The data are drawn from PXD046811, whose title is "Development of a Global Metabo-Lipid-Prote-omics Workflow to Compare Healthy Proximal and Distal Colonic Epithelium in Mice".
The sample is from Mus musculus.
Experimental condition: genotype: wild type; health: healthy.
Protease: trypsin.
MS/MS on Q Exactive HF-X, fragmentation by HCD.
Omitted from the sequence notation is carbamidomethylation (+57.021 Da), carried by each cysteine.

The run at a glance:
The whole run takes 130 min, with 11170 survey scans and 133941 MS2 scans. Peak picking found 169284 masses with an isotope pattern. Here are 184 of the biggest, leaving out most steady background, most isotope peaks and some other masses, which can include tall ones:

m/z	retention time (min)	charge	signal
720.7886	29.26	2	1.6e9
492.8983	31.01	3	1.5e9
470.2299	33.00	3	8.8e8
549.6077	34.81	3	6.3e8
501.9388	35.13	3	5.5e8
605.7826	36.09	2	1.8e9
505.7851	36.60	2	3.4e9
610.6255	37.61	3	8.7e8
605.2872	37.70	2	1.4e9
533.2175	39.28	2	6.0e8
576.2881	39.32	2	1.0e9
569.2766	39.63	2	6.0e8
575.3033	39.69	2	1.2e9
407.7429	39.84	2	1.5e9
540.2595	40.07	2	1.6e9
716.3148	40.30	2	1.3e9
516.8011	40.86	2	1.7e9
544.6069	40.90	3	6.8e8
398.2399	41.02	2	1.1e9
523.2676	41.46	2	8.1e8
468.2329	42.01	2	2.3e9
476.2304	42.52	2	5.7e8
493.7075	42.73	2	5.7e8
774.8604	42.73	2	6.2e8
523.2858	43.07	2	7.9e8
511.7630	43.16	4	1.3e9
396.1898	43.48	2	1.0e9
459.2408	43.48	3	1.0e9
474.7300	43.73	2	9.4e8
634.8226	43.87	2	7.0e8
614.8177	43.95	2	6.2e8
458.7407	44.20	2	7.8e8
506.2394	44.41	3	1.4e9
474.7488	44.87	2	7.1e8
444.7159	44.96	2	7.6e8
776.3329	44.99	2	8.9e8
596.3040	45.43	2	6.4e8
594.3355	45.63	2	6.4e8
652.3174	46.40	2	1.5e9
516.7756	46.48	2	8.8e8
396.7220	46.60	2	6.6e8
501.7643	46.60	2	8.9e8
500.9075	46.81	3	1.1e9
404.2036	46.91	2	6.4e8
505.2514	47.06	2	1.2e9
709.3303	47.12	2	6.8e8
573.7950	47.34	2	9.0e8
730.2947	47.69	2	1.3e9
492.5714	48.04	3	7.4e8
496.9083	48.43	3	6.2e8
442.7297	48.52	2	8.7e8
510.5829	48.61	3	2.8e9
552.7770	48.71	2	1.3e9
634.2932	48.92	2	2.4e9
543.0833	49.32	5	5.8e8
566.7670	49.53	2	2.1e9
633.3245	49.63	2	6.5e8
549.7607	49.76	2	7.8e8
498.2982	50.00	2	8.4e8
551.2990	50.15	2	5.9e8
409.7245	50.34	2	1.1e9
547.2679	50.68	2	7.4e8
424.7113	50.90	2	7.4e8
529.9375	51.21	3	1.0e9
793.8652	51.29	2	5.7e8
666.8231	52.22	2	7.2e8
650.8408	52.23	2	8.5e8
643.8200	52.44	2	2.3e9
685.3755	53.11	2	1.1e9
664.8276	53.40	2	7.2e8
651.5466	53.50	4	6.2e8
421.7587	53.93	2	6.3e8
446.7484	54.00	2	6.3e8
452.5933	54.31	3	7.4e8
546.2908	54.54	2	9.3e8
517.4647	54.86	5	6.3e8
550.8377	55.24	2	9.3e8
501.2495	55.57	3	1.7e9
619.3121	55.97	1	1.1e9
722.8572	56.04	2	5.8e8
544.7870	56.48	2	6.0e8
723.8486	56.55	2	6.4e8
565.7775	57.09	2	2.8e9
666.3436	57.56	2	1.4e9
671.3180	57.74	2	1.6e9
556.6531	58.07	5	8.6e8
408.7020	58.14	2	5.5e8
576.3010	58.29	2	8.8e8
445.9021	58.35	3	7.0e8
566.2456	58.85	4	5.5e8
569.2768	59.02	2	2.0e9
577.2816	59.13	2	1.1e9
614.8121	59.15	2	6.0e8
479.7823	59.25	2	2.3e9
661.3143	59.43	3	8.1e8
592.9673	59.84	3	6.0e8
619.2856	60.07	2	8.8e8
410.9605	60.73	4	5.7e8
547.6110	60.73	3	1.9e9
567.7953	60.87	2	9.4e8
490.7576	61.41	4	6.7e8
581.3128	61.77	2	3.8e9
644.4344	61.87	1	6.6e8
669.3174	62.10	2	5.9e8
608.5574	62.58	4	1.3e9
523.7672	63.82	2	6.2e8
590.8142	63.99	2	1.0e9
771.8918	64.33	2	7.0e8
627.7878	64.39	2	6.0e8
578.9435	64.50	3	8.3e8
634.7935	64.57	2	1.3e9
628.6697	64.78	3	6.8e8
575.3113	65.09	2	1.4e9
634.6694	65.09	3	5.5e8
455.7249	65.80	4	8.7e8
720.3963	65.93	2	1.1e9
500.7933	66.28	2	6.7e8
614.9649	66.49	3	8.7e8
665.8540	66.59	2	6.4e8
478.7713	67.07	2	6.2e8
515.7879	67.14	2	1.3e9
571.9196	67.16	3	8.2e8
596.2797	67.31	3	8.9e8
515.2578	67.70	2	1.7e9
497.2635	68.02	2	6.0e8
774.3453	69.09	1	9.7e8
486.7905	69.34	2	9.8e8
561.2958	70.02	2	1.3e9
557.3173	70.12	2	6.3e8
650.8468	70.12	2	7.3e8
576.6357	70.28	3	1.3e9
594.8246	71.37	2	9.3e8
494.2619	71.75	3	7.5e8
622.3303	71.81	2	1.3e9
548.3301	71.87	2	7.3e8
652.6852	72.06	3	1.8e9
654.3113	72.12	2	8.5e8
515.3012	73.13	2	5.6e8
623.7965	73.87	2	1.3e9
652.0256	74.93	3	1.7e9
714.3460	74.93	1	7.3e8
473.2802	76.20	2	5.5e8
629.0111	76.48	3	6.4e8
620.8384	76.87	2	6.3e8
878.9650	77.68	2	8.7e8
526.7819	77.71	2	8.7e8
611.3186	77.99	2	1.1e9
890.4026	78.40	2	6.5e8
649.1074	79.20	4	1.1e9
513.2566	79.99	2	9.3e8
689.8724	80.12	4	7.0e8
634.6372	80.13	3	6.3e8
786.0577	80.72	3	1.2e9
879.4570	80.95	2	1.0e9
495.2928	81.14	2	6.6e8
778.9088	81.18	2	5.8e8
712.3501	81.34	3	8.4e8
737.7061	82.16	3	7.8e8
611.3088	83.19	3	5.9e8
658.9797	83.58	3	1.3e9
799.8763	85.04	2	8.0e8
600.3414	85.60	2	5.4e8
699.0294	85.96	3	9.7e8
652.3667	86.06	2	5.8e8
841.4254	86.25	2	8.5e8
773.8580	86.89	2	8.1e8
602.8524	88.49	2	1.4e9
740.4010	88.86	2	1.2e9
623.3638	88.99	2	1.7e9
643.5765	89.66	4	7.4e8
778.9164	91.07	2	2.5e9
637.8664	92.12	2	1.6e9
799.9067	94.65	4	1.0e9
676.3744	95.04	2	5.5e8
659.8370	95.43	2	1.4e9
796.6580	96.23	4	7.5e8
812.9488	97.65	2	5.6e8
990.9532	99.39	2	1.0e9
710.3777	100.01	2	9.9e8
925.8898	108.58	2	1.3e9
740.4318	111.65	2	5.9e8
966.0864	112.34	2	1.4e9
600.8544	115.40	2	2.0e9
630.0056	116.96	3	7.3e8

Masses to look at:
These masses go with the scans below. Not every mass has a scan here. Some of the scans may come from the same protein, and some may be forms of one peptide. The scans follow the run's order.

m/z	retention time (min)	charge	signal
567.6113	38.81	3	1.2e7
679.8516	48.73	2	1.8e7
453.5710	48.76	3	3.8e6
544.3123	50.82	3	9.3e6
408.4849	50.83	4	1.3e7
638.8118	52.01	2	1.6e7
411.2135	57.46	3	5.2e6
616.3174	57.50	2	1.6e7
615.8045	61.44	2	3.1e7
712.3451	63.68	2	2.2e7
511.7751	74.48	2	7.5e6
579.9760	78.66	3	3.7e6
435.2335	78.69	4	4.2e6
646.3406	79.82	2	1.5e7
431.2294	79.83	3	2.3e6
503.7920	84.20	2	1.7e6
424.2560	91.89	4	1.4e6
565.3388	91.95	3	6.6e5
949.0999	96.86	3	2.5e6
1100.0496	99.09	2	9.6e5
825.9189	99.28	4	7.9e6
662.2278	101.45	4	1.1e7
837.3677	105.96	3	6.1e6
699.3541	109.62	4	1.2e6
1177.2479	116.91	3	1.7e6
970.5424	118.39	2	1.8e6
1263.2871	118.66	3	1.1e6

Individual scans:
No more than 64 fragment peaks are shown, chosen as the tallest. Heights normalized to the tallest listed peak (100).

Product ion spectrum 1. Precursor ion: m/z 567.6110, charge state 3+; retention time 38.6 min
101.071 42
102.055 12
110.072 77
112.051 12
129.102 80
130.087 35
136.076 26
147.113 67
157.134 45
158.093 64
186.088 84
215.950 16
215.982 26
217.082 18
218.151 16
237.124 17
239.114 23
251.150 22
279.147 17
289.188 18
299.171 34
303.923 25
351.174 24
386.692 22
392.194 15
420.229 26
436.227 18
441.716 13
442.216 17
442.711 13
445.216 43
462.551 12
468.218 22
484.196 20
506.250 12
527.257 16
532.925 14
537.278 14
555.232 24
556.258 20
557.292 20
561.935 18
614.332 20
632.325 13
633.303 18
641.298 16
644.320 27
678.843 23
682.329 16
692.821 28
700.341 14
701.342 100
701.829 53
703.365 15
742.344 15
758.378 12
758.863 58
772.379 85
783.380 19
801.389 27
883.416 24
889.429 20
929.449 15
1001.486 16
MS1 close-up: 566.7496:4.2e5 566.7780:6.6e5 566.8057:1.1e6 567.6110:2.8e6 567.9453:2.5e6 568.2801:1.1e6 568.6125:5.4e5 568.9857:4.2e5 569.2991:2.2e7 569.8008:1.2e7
Proposed peptide: NAIHTYTQAGSHMAAK
Conf.: almost certain
Annotation: {"701.342": "y7", "772.379": "y8", "186.088": "b2", "129.102": "y1-H2O", "110.072": "immonium H", "147.113": "y1", "158.093": "a2", "701.829": "y13^2", "101.071": "immonium Q", "130.087": "y1-NH3", "299.171": "b3", "692.821": "y13-H2O^2", "801.389": "b7", "644.320": "y6", "420.229": "y4", "136.076": "immonium Y", "351.174": "y7^2", "883.416": "y9-NH3", "239.114": "int HT", "251.150": "int IH", "386.692": "y8^2", "557.292": "y5", "783.380": "b7-H2O", "289.188": "y3", "633.303": "y12^2", "436.227": "b4", "561.935": "precursor-NH3^3", "442.216": "y9-NH3^2", "279.147": "y5^2", "218.151": "y2", "682.329": "b6-H2O", "641.298": "b12^2", "1001.486": "y10", "929.449": "b8", "392.194": "b7-H2O^2", "742.344": "b14^2", "537.278": "b5", "700.341": "b6", "441.716": "y9-H2O^2", "758.378": "y14^2"}

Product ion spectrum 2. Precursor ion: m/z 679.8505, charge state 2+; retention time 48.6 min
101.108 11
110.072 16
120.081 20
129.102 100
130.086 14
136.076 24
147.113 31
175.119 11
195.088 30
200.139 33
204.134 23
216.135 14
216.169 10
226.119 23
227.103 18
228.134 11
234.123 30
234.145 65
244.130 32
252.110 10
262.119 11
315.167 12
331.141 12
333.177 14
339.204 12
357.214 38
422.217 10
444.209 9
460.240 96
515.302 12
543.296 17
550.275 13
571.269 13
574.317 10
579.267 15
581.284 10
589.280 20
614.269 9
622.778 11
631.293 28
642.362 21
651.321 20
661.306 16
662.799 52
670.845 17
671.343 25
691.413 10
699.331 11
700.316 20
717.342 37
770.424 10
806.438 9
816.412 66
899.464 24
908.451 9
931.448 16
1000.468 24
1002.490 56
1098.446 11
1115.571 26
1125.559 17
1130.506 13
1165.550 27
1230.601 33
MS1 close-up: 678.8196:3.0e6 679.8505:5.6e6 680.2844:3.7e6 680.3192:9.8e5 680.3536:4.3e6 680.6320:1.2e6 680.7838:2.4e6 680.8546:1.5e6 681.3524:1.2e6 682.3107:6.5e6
Proposed peptide: KDIWVQEPESK
Conf.: almost certain
Annotation: {"129.102": "y1-H2O", "460.240": "y4", "816.412": "y7", "234.145": "y2", "1002.490": "y8", "357.214": "b3", "717.342": "y6", "1230.601": "y10", "200.139": "int VQ-CO", "244.130": "b2", "147.113": "y1", "1115.571": "y9", "671.343": "precursor-NH3^2", "899.464": "b7", "226.119": "b2-H2O", "642.362": "b5", "589.280": "y5", "700.316": "y6-NH3", "227.103": "b2-NH3", "543.296": "b4", "1125.559": "b9", "670.845": "precursor-H2O^2", "216.135": "a2", "130.086": "y1-NH3", "571.269": "y5-H2O", "339.204": "b3-H2O", "515.302": "a4", "101.108": "a1", "228.134": "int VQ", "699.331": "y6-H2O", "770.424": "b6"}

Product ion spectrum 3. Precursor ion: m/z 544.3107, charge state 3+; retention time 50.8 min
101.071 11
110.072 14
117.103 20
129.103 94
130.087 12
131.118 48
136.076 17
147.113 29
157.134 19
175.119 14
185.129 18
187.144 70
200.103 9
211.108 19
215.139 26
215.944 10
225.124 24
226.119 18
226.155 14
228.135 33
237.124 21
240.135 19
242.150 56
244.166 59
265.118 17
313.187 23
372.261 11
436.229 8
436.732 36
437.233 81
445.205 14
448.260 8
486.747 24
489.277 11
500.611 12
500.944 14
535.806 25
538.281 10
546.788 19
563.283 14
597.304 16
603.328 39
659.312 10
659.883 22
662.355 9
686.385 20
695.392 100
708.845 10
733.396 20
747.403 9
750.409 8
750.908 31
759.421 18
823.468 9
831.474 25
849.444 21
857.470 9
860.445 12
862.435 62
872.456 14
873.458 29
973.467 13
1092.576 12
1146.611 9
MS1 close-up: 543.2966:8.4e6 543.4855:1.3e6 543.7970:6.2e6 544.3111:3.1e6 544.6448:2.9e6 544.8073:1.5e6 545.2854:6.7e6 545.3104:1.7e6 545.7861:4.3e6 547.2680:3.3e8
Proposed peptide: IQALLDKYNAEKPK
Conf.: almost certain
Annotation: {"695.392": "y12^2", "129.103": "y1-H2O", "244.166": "y2", "242.150": "b2", "603.328": "y10^2", "750.908": "y13-NH3^2", "147.113": "y1", "225.124": "b2-NH3", "313.187": "b3", "849.444": "y7", "686.385": "y6", "546.788": "y9^2", "759.421": "y13^2", "136.076": "immonium Y", "226.155": "y2-H2O", "130.087": "y1-NH3", "1092.576": "y9", "101.071": "immonium Q", "372.261": "y3", "489.277": "y8^2", "750.409": "y13-H2O^2"}
Looks chimeric with: VQEAVDAMVK/2 at m/z 545.29, with b2 228.135, y4 448.260, y5 563.283, y6 662.355, y7 733.396, y8 862.435

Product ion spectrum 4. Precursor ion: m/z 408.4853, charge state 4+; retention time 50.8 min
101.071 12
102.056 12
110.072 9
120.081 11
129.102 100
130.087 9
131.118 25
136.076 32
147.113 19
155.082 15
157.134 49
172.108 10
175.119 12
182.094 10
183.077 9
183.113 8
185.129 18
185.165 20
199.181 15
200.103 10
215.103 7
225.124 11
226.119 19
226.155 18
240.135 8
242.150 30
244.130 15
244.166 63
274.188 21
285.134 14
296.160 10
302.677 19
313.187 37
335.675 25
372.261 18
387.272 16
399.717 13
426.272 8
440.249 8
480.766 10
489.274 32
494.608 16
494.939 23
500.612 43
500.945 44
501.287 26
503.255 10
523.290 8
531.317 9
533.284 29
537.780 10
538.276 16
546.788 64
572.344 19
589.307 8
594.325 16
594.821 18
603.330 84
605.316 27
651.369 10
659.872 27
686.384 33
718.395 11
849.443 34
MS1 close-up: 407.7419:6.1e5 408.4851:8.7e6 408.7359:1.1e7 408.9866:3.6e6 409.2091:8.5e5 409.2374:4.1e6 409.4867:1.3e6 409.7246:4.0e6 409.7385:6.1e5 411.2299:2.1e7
Same neutral mass as scan 3, at another charge and at about the same time. Shared peaks include that scan's y1, y2, y3, y6, y7, y8^2, y9^2 and y10^2.
Proposed peptide: IQALLDKYNAEKPK
Conf.: almost certain
Annotation: {"129.102": "y1-H2O", "603.330": "y10^2", "546.788": "y9^2", "244.166": "y2", "157.134": "int AL-CO", "313.187": "b3", "849.443": "y7", "686.384": "y6", "136.076": "immonium Y", "489.274": "y8^2", "242.150": "b2", "659.872": "y11^2", "572.344": "y5", "147.113": "y1", "226.155": "y2-H2O", "372.261": "y3", "185.129": "int AL", "594.821": "y10-NH3^2", "594.325": "y10-H2O^2", "538.276": "y9-NH3^2", "244.130": "int DK", "102.056": "immonium E", "101.071": "immonium Q", "225.124": "b2-NH3", "200.103": "int QA", "480.766": "y8-NH3^2", "172.108": "int QA-CO", "537.780": "y9-H2O^2", "296.160": "b3-NH3", "130.087": "y1-NH3", "440.249": "y11^3", "426.272": "b4"}

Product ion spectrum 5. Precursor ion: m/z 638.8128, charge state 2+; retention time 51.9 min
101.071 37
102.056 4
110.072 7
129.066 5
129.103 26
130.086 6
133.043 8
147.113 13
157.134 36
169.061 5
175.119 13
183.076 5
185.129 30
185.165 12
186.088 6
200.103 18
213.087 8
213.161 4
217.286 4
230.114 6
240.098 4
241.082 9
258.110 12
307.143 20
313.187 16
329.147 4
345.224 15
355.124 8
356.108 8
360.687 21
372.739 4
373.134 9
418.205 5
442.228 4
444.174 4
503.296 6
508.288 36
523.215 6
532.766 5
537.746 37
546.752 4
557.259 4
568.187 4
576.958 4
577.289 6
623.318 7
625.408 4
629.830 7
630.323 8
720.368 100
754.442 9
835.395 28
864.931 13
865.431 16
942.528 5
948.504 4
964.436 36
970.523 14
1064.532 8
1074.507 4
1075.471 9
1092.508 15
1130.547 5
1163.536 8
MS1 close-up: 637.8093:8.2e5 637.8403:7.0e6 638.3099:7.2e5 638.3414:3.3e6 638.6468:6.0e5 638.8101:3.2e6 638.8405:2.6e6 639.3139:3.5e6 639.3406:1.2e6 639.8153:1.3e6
Proposed peptide: LAQEDPDYGLR
Conf.: almost certain
Annotation: {"720.368": "y6", "537.746": "y9-H2O^2", "101.071": "immonium Q", "157.134": "a2", "964.436": "y8", "508.288": "y4", "185.129": "b2", "835.395": "y7", "360.687": "y6^2", "200.103": "int AQ", "313.187": "b3", "345.224": "y3", "1092.508": "y9", "175.119": "y1", "258.110": "int QE", "1075.471": "y9-NH3", "373.134": "int QED", "1163.536": "y10", "355.124": "int QED-H2O", "213.087": "int DP", "623.318": "y5", "230.114": "int QE-CO", "418.205": "y7^2", "329.147": "int AQE", "442.228": "b4", "240.098": "int QE-H2O", "557.259": "b5", "102.056": "immonium E", "546.752": "y9^2", "444.174": "int AQED"}

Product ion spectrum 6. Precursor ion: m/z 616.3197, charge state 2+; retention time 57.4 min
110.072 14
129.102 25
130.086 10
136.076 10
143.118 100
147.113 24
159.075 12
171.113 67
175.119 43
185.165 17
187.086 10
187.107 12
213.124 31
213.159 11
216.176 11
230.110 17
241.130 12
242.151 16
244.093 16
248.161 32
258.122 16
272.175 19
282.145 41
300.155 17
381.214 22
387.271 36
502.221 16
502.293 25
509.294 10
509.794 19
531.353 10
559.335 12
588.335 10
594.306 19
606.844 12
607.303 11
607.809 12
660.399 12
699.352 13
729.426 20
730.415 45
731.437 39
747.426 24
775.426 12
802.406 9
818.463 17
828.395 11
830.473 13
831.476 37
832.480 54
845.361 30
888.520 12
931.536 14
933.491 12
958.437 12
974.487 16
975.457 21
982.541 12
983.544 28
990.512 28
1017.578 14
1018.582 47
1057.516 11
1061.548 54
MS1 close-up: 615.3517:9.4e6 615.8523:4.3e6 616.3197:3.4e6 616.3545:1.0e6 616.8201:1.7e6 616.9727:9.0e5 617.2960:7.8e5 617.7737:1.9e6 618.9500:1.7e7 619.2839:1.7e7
Proposed peptide: TREDLDDLVR
Conf.: almost certain
Annotation: {"730.415": "y6", "175.119": "y1", "387.271": "y3", "845.361": "b7", "502.293": "y4", "300.155": "y5-H2O^2", "974.487": "y8", "502.221": "b4", "958.437": "b8", "241.130": "b2-NH3", "607.809": "precursor-NH3^2", "828.395": "y7-NH3", "1057.516": "b9", "607.303": "precursor-H2O^2"}

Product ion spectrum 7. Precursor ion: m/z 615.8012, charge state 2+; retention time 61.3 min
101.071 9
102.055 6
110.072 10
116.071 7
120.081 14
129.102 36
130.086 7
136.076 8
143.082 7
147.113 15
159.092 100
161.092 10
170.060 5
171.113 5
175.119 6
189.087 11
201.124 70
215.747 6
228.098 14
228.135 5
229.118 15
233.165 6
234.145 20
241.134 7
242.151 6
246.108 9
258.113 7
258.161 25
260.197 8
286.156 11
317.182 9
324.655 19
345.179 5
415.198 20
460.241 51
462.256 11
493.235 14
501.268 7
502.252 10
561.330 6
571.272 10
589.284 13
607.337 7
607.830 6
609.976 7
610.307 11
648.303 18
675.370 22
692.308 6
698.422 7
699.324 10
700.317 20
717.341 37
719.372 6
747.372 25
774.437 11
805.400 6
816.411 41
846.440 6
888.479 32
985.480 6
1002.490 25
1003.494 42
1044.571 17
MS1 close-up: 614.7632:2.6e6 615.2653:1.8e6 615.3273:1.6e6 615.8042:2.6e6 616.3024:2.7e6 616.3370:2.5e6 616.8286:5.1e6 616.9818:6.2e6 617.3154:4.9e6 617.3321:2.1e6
Compared with scan 2, this peptide measures about 128.10 Da lighter. Shared peaks include that scan's y1, y2, y4, y5, y6, y7 and y8. Moved by the same mass: that scan's b3 to 229.118 (b2 here), b4 to 415.198 (b3 here).
Proposed peptide: DIWVQEPESK
Conf.: highly likely
Annotation: {"159.092": "immonium W", "201.124": "a2", "460.241": "y4", "816.411": "y7", "717.341": "y6", "129.102": "y1-H2O", "258.161": "int WV-CO", "1002.490": "y8", "234.145": "y2", "415.198": "b3", "700.317": "y6-NH3", "147.113": "y1", "229.118": "b2", "493.235": "y8-NH3^2", "589.284": "y5", "286.156": "int WV", "571.272": "y5-H2O", "101.071": "immonium Q", "130.086": "y1-NH3", "102.055": "immonium E", "228.135": "int VQ", "345.179": "y3-H2O"}

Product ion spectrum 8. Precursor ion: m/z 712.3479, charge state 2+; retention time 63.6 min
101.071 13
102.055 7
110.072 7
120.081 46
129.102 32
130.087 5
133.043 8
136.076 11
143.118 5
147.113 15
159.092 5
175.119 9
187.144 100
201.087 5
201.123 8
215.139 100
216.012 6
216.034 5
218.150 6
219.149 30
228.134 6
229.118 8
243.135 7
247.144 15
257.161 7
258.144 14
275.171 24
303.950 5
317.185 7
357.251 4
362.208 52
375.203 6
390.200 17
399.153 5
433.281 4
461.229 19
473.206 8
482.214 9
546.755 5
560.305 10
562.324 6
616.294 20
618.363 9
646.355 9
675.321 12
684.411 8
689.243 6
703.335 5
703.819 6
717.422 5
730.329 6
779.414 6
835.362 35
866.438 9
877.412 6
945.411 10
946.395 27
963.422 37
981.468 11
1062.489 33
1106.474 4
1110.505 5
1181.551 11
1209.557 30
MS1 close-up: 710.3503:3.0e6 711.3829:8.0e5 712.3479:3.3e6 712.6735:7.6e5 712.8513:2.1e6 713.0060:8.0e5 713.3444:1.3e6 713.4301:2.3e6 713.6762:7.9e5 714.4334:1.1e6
Proposed peptide: TLFVQCDVADQK
Conf.: almost certain
Annotation: {"215.139": "b2", "187.144": "a2", "362.208": "b3", "120.081": "immonium F", "963.422": "y8", "835.362": "y7", "1062.489": "y9", "129.102": "y1-H2O", "219.149": "int FV-CO", "1209.557": "y10", "946.395": "y8-NH3", "275.171": "y2", "390.200": "y3", "247.144": "int FV", "147.113": "y1", "258.144": "y2-NH3", "101.071": "immonium Q", "945.411": "y8-H2O", "560.305": "y5", "482.214": "y8^2", "133.043": "immonium C(cam)", "473.206": "y8-H2O^2", "257.161": "y2-H2O", "228.134": "int VQ", "375.203": "int FVQ", "130.087": "y1-NH3"}

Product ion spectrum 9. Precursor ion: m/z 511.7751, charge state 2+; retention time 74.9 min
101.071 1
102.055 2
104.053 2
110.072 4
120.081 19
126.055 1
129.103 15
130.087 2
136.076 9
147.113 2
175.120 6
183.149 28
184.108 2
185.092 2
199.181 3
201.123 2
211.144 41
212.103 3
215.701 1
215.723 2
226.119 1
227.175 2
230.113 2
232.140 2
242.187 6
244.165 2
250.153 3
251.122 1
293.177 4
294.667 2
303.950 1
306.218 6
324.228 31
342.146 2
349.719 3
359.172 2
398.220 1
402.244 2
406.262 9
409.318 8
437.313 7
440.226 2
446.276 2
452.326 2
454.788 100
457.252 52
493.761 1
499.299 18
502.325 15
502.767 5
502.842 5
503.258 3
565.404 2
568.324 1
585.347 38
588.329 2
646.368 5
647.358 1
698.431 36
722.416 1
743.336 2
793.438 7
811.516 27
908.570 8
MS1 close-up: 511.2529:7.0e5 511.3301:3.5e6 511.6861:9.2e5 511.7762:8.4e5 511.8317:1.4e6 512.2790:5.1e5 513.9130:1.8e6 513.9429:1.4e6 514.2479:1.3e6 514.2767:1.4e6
Proposed peptide: QTFFPGGLR
Conf.: highly likely
Annotation: {"120.081": "immonium F", "499.299": "y5", "793.438": "y7", "175.120": "y1", "502.767": "precursor-H2O^2", "646.368": "y6", "503.258": "precursor-NH3^2", "212.103": "b2-H2O", "250.153": "y5^2", "230.113": "b2", "359.172": "b3-H2O", "402.244": "y4", "101.071": "a1"}

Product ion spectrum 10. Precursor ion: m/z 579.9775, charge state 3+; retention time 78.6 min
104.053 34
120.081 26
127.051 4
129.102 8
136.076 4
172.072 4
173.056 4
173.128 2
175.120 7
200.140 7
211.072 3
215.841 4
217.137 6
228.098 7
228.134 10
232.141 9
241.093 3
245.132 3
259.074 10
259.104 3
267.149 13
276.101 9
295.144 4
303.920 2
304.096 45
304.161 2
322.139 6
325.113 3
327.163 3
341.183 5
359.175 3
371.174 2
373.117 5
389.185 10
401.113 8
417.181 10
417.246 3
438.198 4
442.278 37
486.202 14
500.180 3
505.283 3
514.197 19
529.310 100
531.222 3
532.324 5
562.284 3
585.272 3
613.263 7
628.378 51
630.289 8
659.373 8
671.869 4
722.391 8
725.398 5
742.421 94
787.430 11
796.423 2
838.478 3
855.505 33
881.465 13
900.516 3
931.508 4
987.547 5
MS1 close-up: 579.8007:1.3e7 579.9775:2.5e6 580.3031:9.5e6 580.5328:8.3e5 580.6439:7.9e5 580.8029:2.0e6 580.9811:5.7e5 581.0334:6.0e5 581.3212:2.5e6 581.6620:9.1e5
Proposed peptide: FFTGYIKPHDFPIR
Conf.: highly likely
Annotation: {"120.081": "immonium F", "881.465": "y7", "267.149": "a2", "722.391": "y12^2", "175.120": "y1", "532.324": "y4", "671.869": "y11^2", "136.076": "immonium Y", "295.144": "b2", "505.283": "y8^2"}
Looks chimeric with: GNSLQEILER/2 at m/z 579.81, with b2 172.072, b3 259.104, y2 304.161, y3 417.246, y5 659.373, y6 787.430, y7 900.516, y8 987.547

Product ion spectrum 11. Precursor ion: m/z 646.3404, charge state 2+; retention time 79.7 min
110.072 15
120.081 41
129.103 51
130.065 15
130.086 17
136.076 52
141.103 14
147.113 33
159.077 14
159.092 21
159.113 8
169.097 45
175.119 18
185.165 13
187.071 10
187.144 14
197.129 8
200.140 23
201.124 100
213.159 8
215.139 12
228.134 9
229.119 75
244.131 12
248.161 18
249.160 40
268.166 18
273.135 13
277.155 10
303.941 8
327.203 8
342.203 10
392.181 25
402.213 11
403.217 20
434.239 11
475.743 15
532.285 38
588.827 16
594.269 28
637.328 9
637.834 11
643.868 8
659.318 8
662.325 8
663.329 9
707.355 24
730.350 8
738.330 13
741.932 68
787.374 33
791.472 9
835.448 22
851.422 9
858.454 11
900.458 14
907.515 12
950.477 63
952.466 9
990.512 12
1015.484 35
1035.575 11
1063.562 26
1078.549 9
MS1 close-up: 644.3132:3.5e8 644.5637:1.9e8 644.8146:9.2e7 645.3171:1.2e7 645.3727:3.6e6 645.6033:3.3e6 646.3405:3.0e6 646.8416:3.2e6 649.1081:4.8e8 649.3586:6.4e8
Proposed peptide: DLIDKICWTK
Conf.: almost certain
Annotation: {"201.124": "a2", "229.119": "b2", "950.477": "y7", "129.103": "y1-H2O", "532.285": "y8^2", "147.113": "y1", "594.269": "y4", "1063.562": "y8", "707.355": "y5", "835.448": "y6", "159.092": "immonium W", "248.161": "y2", "130.086": "y1-NH3", "588.827": "y9^2", "475.743": "y7^2", "244.131": "int DK", "434.239": "y3", "637.834": "precursor-H2O^2 isotope", "342.203": "b3", "637.328": "precursor-H2O^2"}
Looks chimeric with: YLDLGAYYSAR/2 at m/z 646.32, with y1 175.119, b2 277.155, b3 392.181, y5 659.318, y6 730.350, y7 787.374, y8 900.458, y9 1015.484

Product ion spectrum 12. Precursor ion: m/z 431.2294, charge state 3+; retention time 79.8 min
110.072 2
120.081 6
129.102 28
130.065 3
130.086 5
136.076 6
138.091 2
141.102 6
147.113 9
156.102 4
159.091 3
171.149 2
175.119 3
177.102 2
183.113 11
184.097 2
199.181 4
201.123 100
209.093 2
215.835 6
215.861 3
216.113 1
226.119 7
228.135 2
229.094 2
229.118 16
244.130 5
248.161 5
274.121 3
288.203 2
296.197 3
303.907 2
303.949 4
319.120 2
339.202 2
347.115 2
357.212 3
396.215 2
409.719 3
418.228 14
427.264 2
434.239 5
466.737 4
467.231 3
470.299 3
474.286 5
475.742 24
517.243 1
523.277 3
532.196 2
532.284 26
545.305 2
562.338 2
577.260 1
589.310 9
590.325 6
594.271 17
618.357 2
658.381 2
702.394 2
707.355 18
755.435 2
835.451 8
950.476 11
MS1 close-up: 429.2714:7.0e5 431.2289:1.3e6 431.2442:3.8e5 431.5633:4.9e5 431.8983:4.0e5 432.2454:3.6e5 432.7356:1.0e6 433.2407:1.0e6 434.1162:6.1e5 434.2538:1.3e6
Same neutral mass as scan 11, at another charge and at about the same time. Recurring here: that scan's y2, y3, y4, y5, y6, y7, y7^2 and y8^2.
Proposed peptide: DLIDKICWTK
Conf.: almost certain
Annotation: {"201.123": "a2", "129.102": "y1-H2O", "532.284": "y8^2", "475.742": "y7^2", "707.355": "y5", "594.271": "y4", "229.118": "b2", "418.228": "y6^2", "950.476": "y7", "147.113": "y1", "835.451": "y6", "244.130": "int DK", "248.161": "y2", "130.086": "y1-NH3", "434.239": "y3", "466.737": "y7-H2O^2", "467.231": "y7-NH3^2", "523.277": "y8-H2O^2", "470.299": "int LIDK", "357.212": "int IDK", "409.719": "y6-NH3^2", "159.091": "immonium W", "274.121": "int IC", "319.120": "int CW-CO", "347.115": "int CW", "517.243": "int DKIC"}

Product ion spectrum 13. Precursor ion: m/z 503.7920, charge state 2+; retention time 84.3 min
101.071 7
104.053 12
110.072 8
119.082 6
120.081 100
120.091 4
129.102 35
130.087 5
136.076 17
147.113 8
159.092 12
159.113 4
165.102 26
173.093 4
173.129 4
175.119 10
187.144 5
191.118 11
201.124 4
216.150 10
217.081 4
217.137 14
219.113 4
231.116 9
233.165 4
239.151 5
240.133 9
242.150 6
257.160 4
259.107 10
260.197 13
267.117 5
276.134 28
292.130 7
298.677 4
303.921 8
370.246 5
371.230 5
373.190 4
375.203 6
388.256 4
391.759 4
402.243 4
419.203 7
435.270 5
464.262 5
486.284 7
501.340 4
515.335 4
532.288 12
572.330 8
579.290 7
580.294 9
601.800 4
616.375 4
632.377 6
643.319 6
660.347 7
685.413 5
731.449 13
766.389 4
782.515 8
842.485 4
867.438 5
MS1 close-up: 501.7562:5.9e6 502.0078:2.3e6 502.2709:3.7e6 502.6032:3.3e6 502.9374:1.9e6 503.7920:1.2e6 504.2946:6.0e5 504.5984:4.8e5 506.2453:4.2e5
Proposed peptide: FQVMIQKL
Conf.: almost certain
Annotation: {"120.081": "immonium F", "276.134": "b2", "731.449": "y6", "260.197": "y2", "104.053": "immonium M", "259.107": "b2-NH3", "101.071": "immonium Q", "632.377": "y5", "375.203": "b3", "371.230": "y3-NH3", "370.246": "y3-H2O", "501.340": "y4", "842.485": "y7-NH3", "388.256": "y3", "373.190": "int MIQ"}

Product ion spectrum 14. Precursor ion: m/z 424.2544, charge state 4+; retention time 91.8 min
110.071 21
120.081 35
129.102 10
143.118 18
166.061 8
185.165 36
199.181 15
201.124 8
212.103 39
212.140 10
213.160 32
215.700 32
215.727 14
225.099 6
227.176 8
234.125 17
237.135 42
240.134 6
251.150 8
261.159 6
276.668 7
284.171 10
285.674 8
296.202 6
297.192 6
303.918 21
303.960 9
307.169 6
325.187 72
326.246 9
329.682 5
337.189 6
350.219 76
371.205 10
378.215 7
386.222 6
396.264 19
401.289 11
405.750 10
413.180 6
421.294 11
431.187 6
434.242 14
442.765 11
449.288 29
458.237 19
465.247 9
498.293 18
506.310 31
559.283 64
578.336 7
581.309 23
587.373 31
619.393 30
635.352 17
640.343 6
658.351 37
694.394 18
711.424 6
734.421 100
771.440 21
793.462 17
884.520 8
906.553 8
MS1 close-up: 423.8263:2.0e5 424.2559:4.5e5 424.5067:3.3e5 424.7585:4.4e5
Proposed peptide: QKPPFLVLLVTSSHK
Conf.: almost certain
Annotation: {"559.283": "y5", "658.351": "y6", "120.081": "b2-H2O^2", "581.309": "b5-NH3", "110.071": "immonium H", "771.440": "y7", "458.237": "y4", "694.394": "b6-NH3", "793.462": "b7-NH3", "434.242": "b4-NH3", "442.765": "y8^2", "405.750": "b7^2", "129.102": "y1-H2O", "371.205": "y3", "284.171": "y2", "326.246": "int LVL", "884.520": "y8", "906.553": "b8-NH3", "240.134": "b2-NH3", "711.424": "b6", "640.343": "y6-H2O", "337.189": "b3-NH3", "386.222": "y7^2", "413.180": "int TSSH", "329.682": "y6^2"}

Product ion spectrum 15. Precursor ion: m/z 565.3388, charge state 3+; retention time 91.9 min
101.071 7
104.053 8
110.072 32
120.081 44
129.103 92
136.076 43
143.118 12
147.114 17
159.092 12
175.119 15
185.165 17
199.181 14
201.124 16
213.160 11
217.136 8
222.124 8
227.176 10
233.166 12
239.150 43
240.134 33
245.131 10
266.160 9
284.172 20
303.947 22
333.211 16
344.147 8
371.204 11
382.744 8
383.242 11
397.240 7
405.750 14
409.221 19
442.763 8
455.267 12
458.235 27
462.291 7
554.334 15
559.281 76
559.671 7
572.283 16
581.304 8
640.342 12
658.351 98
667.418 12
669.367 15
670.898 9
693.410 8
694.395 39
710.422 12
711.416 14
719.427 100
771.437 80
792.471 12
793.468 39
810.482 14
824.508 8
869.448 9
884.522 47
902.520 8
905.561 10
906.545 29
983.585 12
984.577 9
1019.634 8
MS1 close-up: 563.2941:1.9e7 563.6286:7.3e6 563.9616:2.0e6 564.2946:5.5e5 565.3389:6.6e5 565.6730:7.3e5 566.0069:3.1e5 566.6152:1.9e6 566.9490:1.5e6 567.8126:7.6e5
Same neutral mass as scan 14, at another charge and at about the same time. Shared peaks include scan 14's y2, y3, y4, y5, y6, y7, y8 and y8^2.
Proposed peptide: QKPPFLVLLVTSSHK
Conf.: almost certain
Annotation: {"719.427": "y13^2", "658.351": "y6", "129.103": "y1-H2O", "771.437": "y7", "559.281": "y5", "884.522": "y8", "120.081": "b2-H2O^2", "239.150": "b2-H2O", "793.468": "b7-NH3", "694.395": "b6-NH3", "240.134": "b2-NH3", "110.072": "immonium H", "906.545": "b8-NH3", "458.235": "y4", "284.172": "y2", "147.114": "y1", "185.165": "int LV-CO", "201.124": "int VT", "554.334": "int PPFLV", "405.750": "b7^2", "810.482": "b7", "199.181": "int LL-CO", "711.416": "b6", "983.585": "y9", "710.422": "y13-H2O^2", "792.471": "b7-H2O", "455.267": "int PPFL", "640.342": "y6-H2O", "667.418": "int PPFLVL", "213.160": "int LV", "371.204": "y3", "227.176": "int LL", "905.561": "b8-H2O", "670.898": "y12^2", "266.160": "y2-H2O", "581.304": "b5-NH3", "1019.634": "b9-NH3", "693.410": "b6-H2O", "442.763": "y8^2", "101.071": "a1", "462.291": "b8^2", "397.240": "b7-NH3^2", "559.671": "precursor-NH3^3"}

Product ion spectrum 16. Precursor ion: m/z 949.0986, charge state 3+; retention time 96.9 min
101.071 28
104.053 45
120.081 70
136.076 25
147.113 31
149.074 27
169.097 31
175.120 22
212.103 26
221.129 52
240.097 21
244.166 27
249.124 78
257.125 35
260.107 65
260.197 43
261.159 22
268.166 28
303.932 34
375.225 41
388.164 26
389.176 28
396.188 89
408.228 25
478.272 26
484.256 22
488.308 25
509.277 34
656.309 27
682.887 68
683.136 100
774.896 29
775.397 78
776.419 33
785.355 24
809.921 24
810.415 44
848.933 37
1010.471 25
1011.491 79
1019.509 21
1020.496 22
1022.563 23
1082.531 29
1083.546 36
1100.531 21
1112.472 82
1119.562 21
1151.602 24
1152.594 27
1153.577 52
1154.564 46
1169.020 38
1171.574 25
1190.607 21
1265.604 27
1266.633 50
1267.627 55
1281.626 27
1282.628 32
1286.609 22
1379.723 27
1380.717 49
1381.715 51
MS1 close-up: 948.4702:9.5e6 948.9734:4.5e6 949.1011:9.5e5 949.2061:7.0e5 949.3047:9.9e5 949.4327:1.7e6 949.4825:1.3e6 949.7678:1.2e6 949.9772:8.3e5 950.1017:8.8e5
Proposed peptide: TFFLLGTSDSTEEMDATTLESEQHR
Conf.: highly likely
Annotation: {"396.188": "b3", "1112.472": "y20^2", "249.124": "b2", "120.081": "immonium F", "221.129": "a2", "1153.577": "y10-H2O", "104.053": "immonium M", "1169.020": "y21^2", "509.277": "b4", "1082.531": "y9-H2O", "101.071": "immonium Q", "656.309": "y5", "408.228": "int FFL", "1171.574": "y10", "785.355": "y6", "175.120": "y1", "1286.609": "y11", "1100.531": "y9"}

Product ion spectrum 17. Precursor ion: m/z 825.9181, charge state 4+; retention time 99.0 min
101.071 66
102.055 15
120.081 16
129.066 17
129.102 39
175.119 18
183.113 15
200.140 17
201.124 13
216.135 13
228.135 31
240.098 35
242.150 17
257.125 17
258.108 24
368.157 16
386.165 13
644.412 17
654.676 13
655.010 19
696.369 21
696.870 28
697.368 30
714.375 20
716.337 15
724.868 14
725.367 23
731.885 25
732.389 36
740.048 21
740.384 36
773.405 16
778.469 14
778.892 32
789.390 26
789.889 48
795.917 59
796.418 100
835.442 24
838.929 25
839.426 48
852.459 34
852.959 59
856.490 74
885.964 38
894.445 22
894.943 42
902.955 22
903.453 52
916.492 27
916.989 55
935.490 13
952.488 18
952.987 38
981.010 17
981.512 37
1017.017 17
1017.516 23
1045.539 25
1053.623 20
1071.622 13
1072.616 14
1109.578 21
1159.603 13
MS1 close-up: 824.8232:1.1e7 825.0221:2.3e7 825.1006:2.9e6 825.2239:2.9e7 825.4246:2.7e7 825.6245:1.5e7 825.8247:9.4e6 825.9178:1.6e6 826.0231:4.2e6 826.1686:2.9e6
Proposed peptide: LSQTSNVDKEEEAVTIEMNEPVHLTFALR
Conf.: highly likely
Annotation: {"101.071": "immonium Q", "885.964": "y15^2", "778.892": "y13^2", "835.442": "y14^2", "1053.623": "y9", "714.375": "y12^2", "175.119": "y1", "120.081": "immonium F", "102.055": "immonium E", "183.113": "b2-H2O", "716.337": "b13^2", "935.490": "y16^2", "201.124": "b2"}

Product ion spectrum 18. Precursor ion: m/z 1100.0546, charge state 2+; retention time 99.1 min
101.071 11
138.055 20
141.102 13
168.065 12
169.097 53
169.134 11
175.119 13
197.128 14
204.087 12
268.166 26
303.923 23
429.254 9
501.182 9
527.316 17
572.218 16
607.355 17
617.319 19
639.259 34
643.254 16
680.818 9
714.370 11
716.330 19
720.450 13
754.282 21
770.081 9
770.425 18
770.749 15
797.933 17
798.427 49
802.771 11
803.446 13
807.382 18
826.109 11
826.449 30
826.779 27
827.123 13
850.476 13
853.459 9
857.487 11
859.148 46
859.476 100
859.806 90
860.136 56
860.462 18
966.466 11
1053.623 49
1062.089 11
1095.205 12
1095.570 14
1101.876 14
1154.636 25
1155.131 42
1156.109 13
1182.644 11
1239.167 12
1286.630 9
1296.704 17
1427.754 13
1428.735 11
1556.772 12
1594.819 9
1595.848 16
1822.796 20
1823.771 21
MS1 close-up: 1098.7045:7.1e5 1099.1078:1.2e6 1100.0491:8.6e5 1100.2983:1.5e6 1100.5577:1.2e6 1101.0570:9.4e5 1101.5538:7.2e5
Relative to scan 17, the neutral mass is about 1101.55 Da lighter. Recurring here: that scan's y1, y9 and y12^2.
Proposed peptide: EEAVTIEMNEPVHLTFALR
Conf.: almost certain
Annotation: {"1053.623": "y9", "826.449": "y14-H2O^2", "1296.704": "y11", "607.355": "y5", "527.316": "y9^2", "1427.754": "y12", "175.119": "y1", "720.450": "y6", "1556.772": "y13", "1182.644": "y10", "714.370": "y12^2", "857.487": "y7"}

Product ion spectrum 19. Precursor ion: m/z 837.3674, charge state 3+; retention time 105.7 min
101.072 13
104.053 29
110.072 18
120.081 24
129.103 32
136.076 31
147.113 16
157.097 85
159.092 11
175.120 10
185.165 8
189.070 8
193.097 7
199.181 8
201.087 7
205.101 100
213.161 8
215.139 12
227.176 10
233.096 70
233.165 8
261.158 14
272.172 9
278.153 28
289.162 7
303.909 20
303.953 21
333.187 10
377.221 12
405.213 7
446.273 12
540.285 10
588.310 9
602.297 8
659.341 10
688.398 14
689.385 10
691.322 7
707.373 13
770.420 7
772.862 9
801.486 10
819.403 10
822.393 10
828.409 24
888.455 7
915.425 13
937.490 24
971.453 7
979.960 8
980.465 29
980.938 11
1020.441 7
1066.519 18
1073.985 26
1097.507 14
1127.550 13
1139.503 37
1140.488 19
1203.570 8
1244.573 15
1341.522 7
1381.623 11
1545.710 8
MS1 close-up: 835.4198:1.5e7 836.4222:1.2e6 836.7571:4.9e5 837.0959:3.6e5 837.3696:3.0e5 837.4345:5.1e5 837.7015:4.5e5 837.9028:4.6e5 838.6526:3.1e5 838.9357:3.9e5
Proposed peptide: TMMGMEWVYHFCPQTAYVMK
Conf.: almost certain
Annotation: {"205.101": "a2", "233.096": "b2", "1139.503": "y18^2", "129.103": "y1-H2O", "136.076": "immonium Y", "104.053": "immonium M", "278.153": "y2", "1073.985": "y17^2", "937.490": "y8", "120.081": "immonium F", "110.072": "immonium H", "147.113": "y1", "1244.573": "y10", "1097.507": "y9", "915.425": "y14^2", "101.072": "immonium Q", "377.221": "y3", "159.092": "immonium W", "1381.623": "y11", "540.285": "y4", "822.393": "y13^2", "772.862": "y12^2", "979.960": "y15^2", "189.070": "int MG", "691.322": "y11^2", "971.453": "y15-NH3^2"}

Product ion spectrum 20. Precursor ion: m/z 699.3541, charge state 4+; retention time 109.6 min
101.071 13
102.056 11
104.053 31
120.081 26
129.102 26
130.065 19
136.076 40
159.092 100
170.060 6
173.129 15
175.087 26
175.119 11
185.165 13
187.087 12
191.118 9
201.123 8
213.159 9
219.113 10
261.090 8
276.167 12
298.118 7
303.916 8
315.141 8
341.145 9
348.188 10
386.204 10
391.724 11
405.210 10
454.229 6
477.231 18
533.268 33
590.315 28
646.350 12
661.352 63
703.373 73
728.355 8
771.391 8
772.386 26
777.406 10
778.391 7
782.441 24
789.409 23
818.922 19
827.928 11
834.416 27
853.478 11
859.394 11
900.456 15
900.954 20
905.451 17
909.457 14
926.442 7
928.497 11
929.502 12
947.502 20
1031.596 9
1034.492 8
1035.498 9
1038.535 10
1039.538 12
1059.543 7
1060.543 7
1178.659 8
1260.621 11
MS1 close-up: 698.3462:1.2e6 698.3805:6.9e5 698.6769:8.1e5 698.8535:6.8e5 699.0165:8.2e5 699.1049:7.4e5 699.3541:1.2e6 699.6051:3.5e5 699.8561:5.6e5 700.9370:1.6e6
Proposed peptide: IVACHFMKPQDLLTYWQALENSK via the M+2 peak
Conf.: almost certain
Annotation: {"159.092": "immonium W", "661.352": "y6", "136.076": "immonium Y", "104.053": "immonium M", "590.315": "y5", "772.386": "y7-NH3", "120.081": "immonium F", "129.102": "y1-H2O", "789.409": "y7", "900.954": "b15-H2O^2 isotope", "818.922": "b14-H2O^2", "477.231": "y4", "900.456": "b15-H2O^2", "909.457": "b15^2", "101.071": "immonium Q", "185.165": "a2", "827.928": "b14^2", "102.056": "immonium E", "859.394": "b7", "386.204": "y7-H2O^2", "348.188": "y3", "777.406": "b13^2", "341.145": "int PQD", "213.159": "b2", "728.355": "b6", "454.229": "int PQDL"}

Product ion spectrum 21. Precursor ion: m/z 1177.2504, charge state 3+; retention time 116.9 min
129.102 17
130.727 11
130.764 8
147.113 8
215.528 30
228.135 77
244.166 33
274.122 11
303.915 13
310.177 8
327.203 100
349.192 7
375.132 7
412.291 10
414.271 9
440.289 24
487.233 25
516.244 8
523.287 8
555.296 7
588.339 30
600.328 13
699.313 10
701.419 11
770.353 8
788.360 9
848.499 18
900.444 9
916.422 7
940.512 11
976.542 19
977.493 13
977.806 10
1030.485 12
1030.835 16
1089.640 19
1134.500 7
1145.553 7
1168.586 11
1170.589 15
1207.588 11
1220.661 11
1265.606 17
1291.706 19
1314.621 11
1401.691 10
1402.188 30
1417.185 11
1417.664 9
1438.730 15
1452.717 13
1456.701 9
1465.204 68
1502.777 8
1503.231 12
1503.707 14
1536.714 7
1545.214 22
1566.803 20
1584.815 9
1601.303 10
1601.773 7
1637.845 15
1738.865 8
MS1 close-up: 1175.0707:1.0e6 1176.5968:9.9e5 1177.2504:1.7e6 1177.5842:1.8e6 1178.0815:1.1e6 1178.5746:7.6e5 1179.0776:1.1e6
Proposed peptide: LNVICPGFVDTPILESIEKEENMGQYIEYK via the M+1 peak
Conf.: highly likely
Annotation: {"327.203": "b3", "228.135": "b2", "1465.204": "y25^2", "487.233": "int NVIC", "440.289": "b4", "1545.214": "y26^2", "129.102": "y1-H2O", "600.328": "b5", "1314.621": "y22^2", "1207.588": "y20^2", "1601.303": "b28-H2O^2", "412.291": "a4", "1456.701": "y25-NH3^2", "900.444": "y7", "1738.865": "b16-NH3", "516.244": "y8^2", "310.177": "y2", "147.113": "y1", "375.132": "int ENM", "1536.714": "y26-NH3^2", "1601.773": "y27^2"}

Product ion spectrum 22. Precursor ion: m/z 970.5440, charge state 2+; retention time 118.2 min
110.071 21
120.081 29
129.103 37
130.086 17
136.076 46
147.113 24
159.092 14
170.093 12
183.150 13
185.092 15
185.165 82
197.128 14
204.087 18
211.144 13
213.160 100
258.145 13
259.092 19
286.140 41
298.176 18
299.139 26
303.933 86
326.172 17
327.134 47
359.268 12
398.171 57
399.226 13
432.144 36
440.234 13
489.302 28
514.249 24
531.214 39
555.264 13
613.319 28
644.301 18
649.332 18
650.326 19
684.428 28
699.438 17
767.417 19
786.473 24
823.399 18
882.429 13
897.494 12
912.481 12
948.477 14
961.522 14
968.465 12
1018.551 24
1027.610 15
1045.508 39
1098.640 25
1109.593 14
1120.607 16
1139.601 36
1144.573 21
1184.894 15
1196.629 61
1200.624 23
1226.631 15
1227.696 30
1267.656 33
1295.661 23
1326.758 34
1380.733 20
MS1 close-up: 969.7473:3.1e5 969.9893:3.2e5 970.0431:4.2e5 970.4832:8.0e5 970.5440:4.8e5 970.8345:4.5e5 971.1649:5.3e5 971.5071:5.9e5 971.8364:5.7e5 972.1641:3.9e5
Proposed peptide: DGLLDVVEALQSPLVDKK via the M+1 peak
Conf.: highly likely
Annotation: {"286.140": "b3", "129.103": "y1-H2O", "1326.758": "y12", "1227.696": "y11", "613.319": "b6", "489.302": "y4", "1098.640": "y10", "147.113": "y1", "514.249": "b5", "786.473": "y7", "298.176": "int SPL", "130.086": "y1-NH3", "699.438": "y6", "1027.610": "y9", "961.522": "precursor-NH3^2", "258.145": "a3", "399.226": "b4", "912.481": "b9", "897.494": "y8-NH3"}
Looks chimeric with: QPWFAGNKVTYVDFLVYDVLDQHR/3 at m/z 970.83, with y3 440.234, y4 555.264, y6 767.417, y8 1045.508, y9 1144.573

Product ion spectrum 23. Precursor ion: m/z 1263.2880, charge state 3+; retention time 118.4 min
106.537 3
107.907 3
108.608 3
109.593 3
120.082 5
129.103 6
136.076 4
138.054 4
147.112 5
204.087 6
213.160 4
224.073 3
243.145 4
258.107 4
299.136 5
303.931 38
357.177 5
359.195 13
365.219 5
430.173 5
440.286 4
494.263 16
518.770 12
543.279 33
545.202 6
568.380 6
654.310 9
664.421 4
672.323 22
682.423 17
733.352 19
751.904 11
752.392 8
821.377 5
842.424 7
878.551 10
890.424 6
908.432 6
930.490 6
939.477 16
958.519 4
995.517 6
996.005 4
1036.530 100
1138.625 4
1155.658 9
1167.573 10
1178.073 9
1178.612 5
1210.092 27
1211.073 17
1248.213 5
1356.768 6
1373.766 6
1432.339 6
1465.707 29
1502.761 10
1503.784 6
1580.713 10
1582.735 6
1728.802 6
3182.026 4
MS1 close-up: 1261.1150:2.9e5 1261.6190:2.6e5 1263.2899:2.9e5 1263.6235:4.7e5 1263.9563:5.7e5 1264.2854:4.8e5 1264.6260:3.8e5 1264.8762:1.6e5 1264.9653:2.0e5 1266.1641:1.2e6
Proposed peptide: LVLNKNPVNYFAEVEQMAFDPSNMPPGIEPSPDK
Conf.: almost certain
Annotation: {"1036.530": "y10", "543.279": "y5", "1465.707": "y14", "672.323": "y6", "733.352": "y14^2", "682.423": "b6", "494.263": "int PPGIE", "939.477": "y9", "359.195": "y3", "518.770": "y10^2", "751.904": "b13^2", "1580.713": "y15", "1167.573": "y11", "878.551": "b8", "654.310": "y6-H2O", "1155.658": "b10", "842.424": "y8", "129.103": "y1-H2O", "1373.766": "b12", "568.380": "b5", "995.517": "b17^2", "120.082": "immonium F", "299.136": "int PSN", "430.173": "int PSNM", "147.112": "y1", "357.177": "int VEQ", "365.219": "int PPGI", "213.160": "b2", "1138.625": "b10-NH3", "258.107": "int EQ", "136.076": "immonium Y", "243.145": "int NK", "664.421": "b6-H2O", "440.286": "b4"}

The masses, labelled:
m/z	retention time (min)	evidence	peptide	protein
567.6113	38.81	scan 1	NAIHTYTQAGSHMAAK	Cat
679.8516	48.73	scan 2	KDIWVQEPESK	Maoa
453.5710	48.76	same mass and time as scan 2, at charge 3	KDIWVQEPESK	Maoa
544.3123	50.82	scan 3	IQALLDKYNAEKPK	Cat
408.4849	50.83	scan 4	IQALLDKYNAEKPK	Cat
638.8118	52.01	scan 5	LAQEDPDYGLR	Cat
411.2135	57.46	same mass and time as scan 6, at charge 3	TREDLDDLVR	Dcxr
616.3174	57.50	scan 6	TREDLDDLVR	Dcxr
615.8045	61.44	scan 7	DIWVQEPESK	Maoa
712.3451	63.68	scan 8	TLFVQCDVADQK	Hpgd
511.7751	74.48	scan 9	QTFFPGGLR	B3galt5
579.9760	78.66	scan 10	FFTGYIKPHDFPIR	B3galt5
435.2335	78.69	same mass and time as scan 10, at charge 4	FFTGYIKPHDFPIR	B3galt5
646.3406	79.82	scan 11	DLIDKICWTK	Maoa
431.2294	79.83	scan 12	DLIDKICWTK	Maoa
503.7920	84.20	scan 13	FQVMIQKL	Trappc6b
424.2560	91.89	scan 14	QKPPFLVLLVTSSHK	B3galt5
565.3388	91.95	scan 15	QKPPFLVLLVTSSHK	B3galt5
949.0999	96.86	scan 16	TFFLLGTSDSTEEMDATTLESEQHR	B3galt5
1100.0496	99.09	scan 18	EEAVTIEMNEPVHLTFALR	Pcna
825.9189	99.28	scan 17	LSQTSNVDKEEEAVTIEMNEPVHLTFALR	Pcna
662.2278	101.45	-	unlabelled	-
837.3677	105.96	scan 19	TMMGMEWVYHFCPQTAYVMK	B3galt5
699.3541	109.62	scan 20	IVACHFMKPQDLLTYWQALENSK via the M+2 peak	B3galt5
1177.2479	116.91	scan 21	LNVICPGFVDTPILESIEKEENMGQYIEYK via the M+1 peak	Hpgd
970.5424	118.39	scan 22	DGLLDVVEALQSPLVDKK via the M+1 peak	Acot2
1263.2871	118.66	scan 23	LVLNKNPVNYFAEVEQMAFDPSNMPPGIEPSPDK	Cat

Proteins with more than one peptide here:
- Scans 1, 3, 4, 5 and 23: 4 peptides of Catalase (Cat, P24270). These scans cover residues 253-263, 316-349 and 493-522 of its 527 residues.
- Scans 2, 7, 11 and 12: 3 peptides of Amine oxidase [flavin-containing] A (Maoa, Q64133). These scans cover residues 159-168 and 469-479 of its 526 residues.
- Scans 8 and 21: 2 peptides of 15-hydroxyprostaglandin dehydrogenase [NAD(+)] (Hpgd, Q8VCC1). These scans cover residues 58-69 and 178-207 of its 269 residues.
- Scans 9, 10, 14, 15, 16, 19 and 20: 6 peptides of Beta-1,3-galactosyltransferase 5 (B3galt5, Q9JI67). These scans cover residues 52-66, 91-115, 133-152, 177-190, 262-270 and 279-301 of its 308 residues.
- Scans 17 and 18: 2 peptides of Proliferating cell nuclear antigen (Pcna, P17918). These scans cover residues 182-210 of its 261 residues.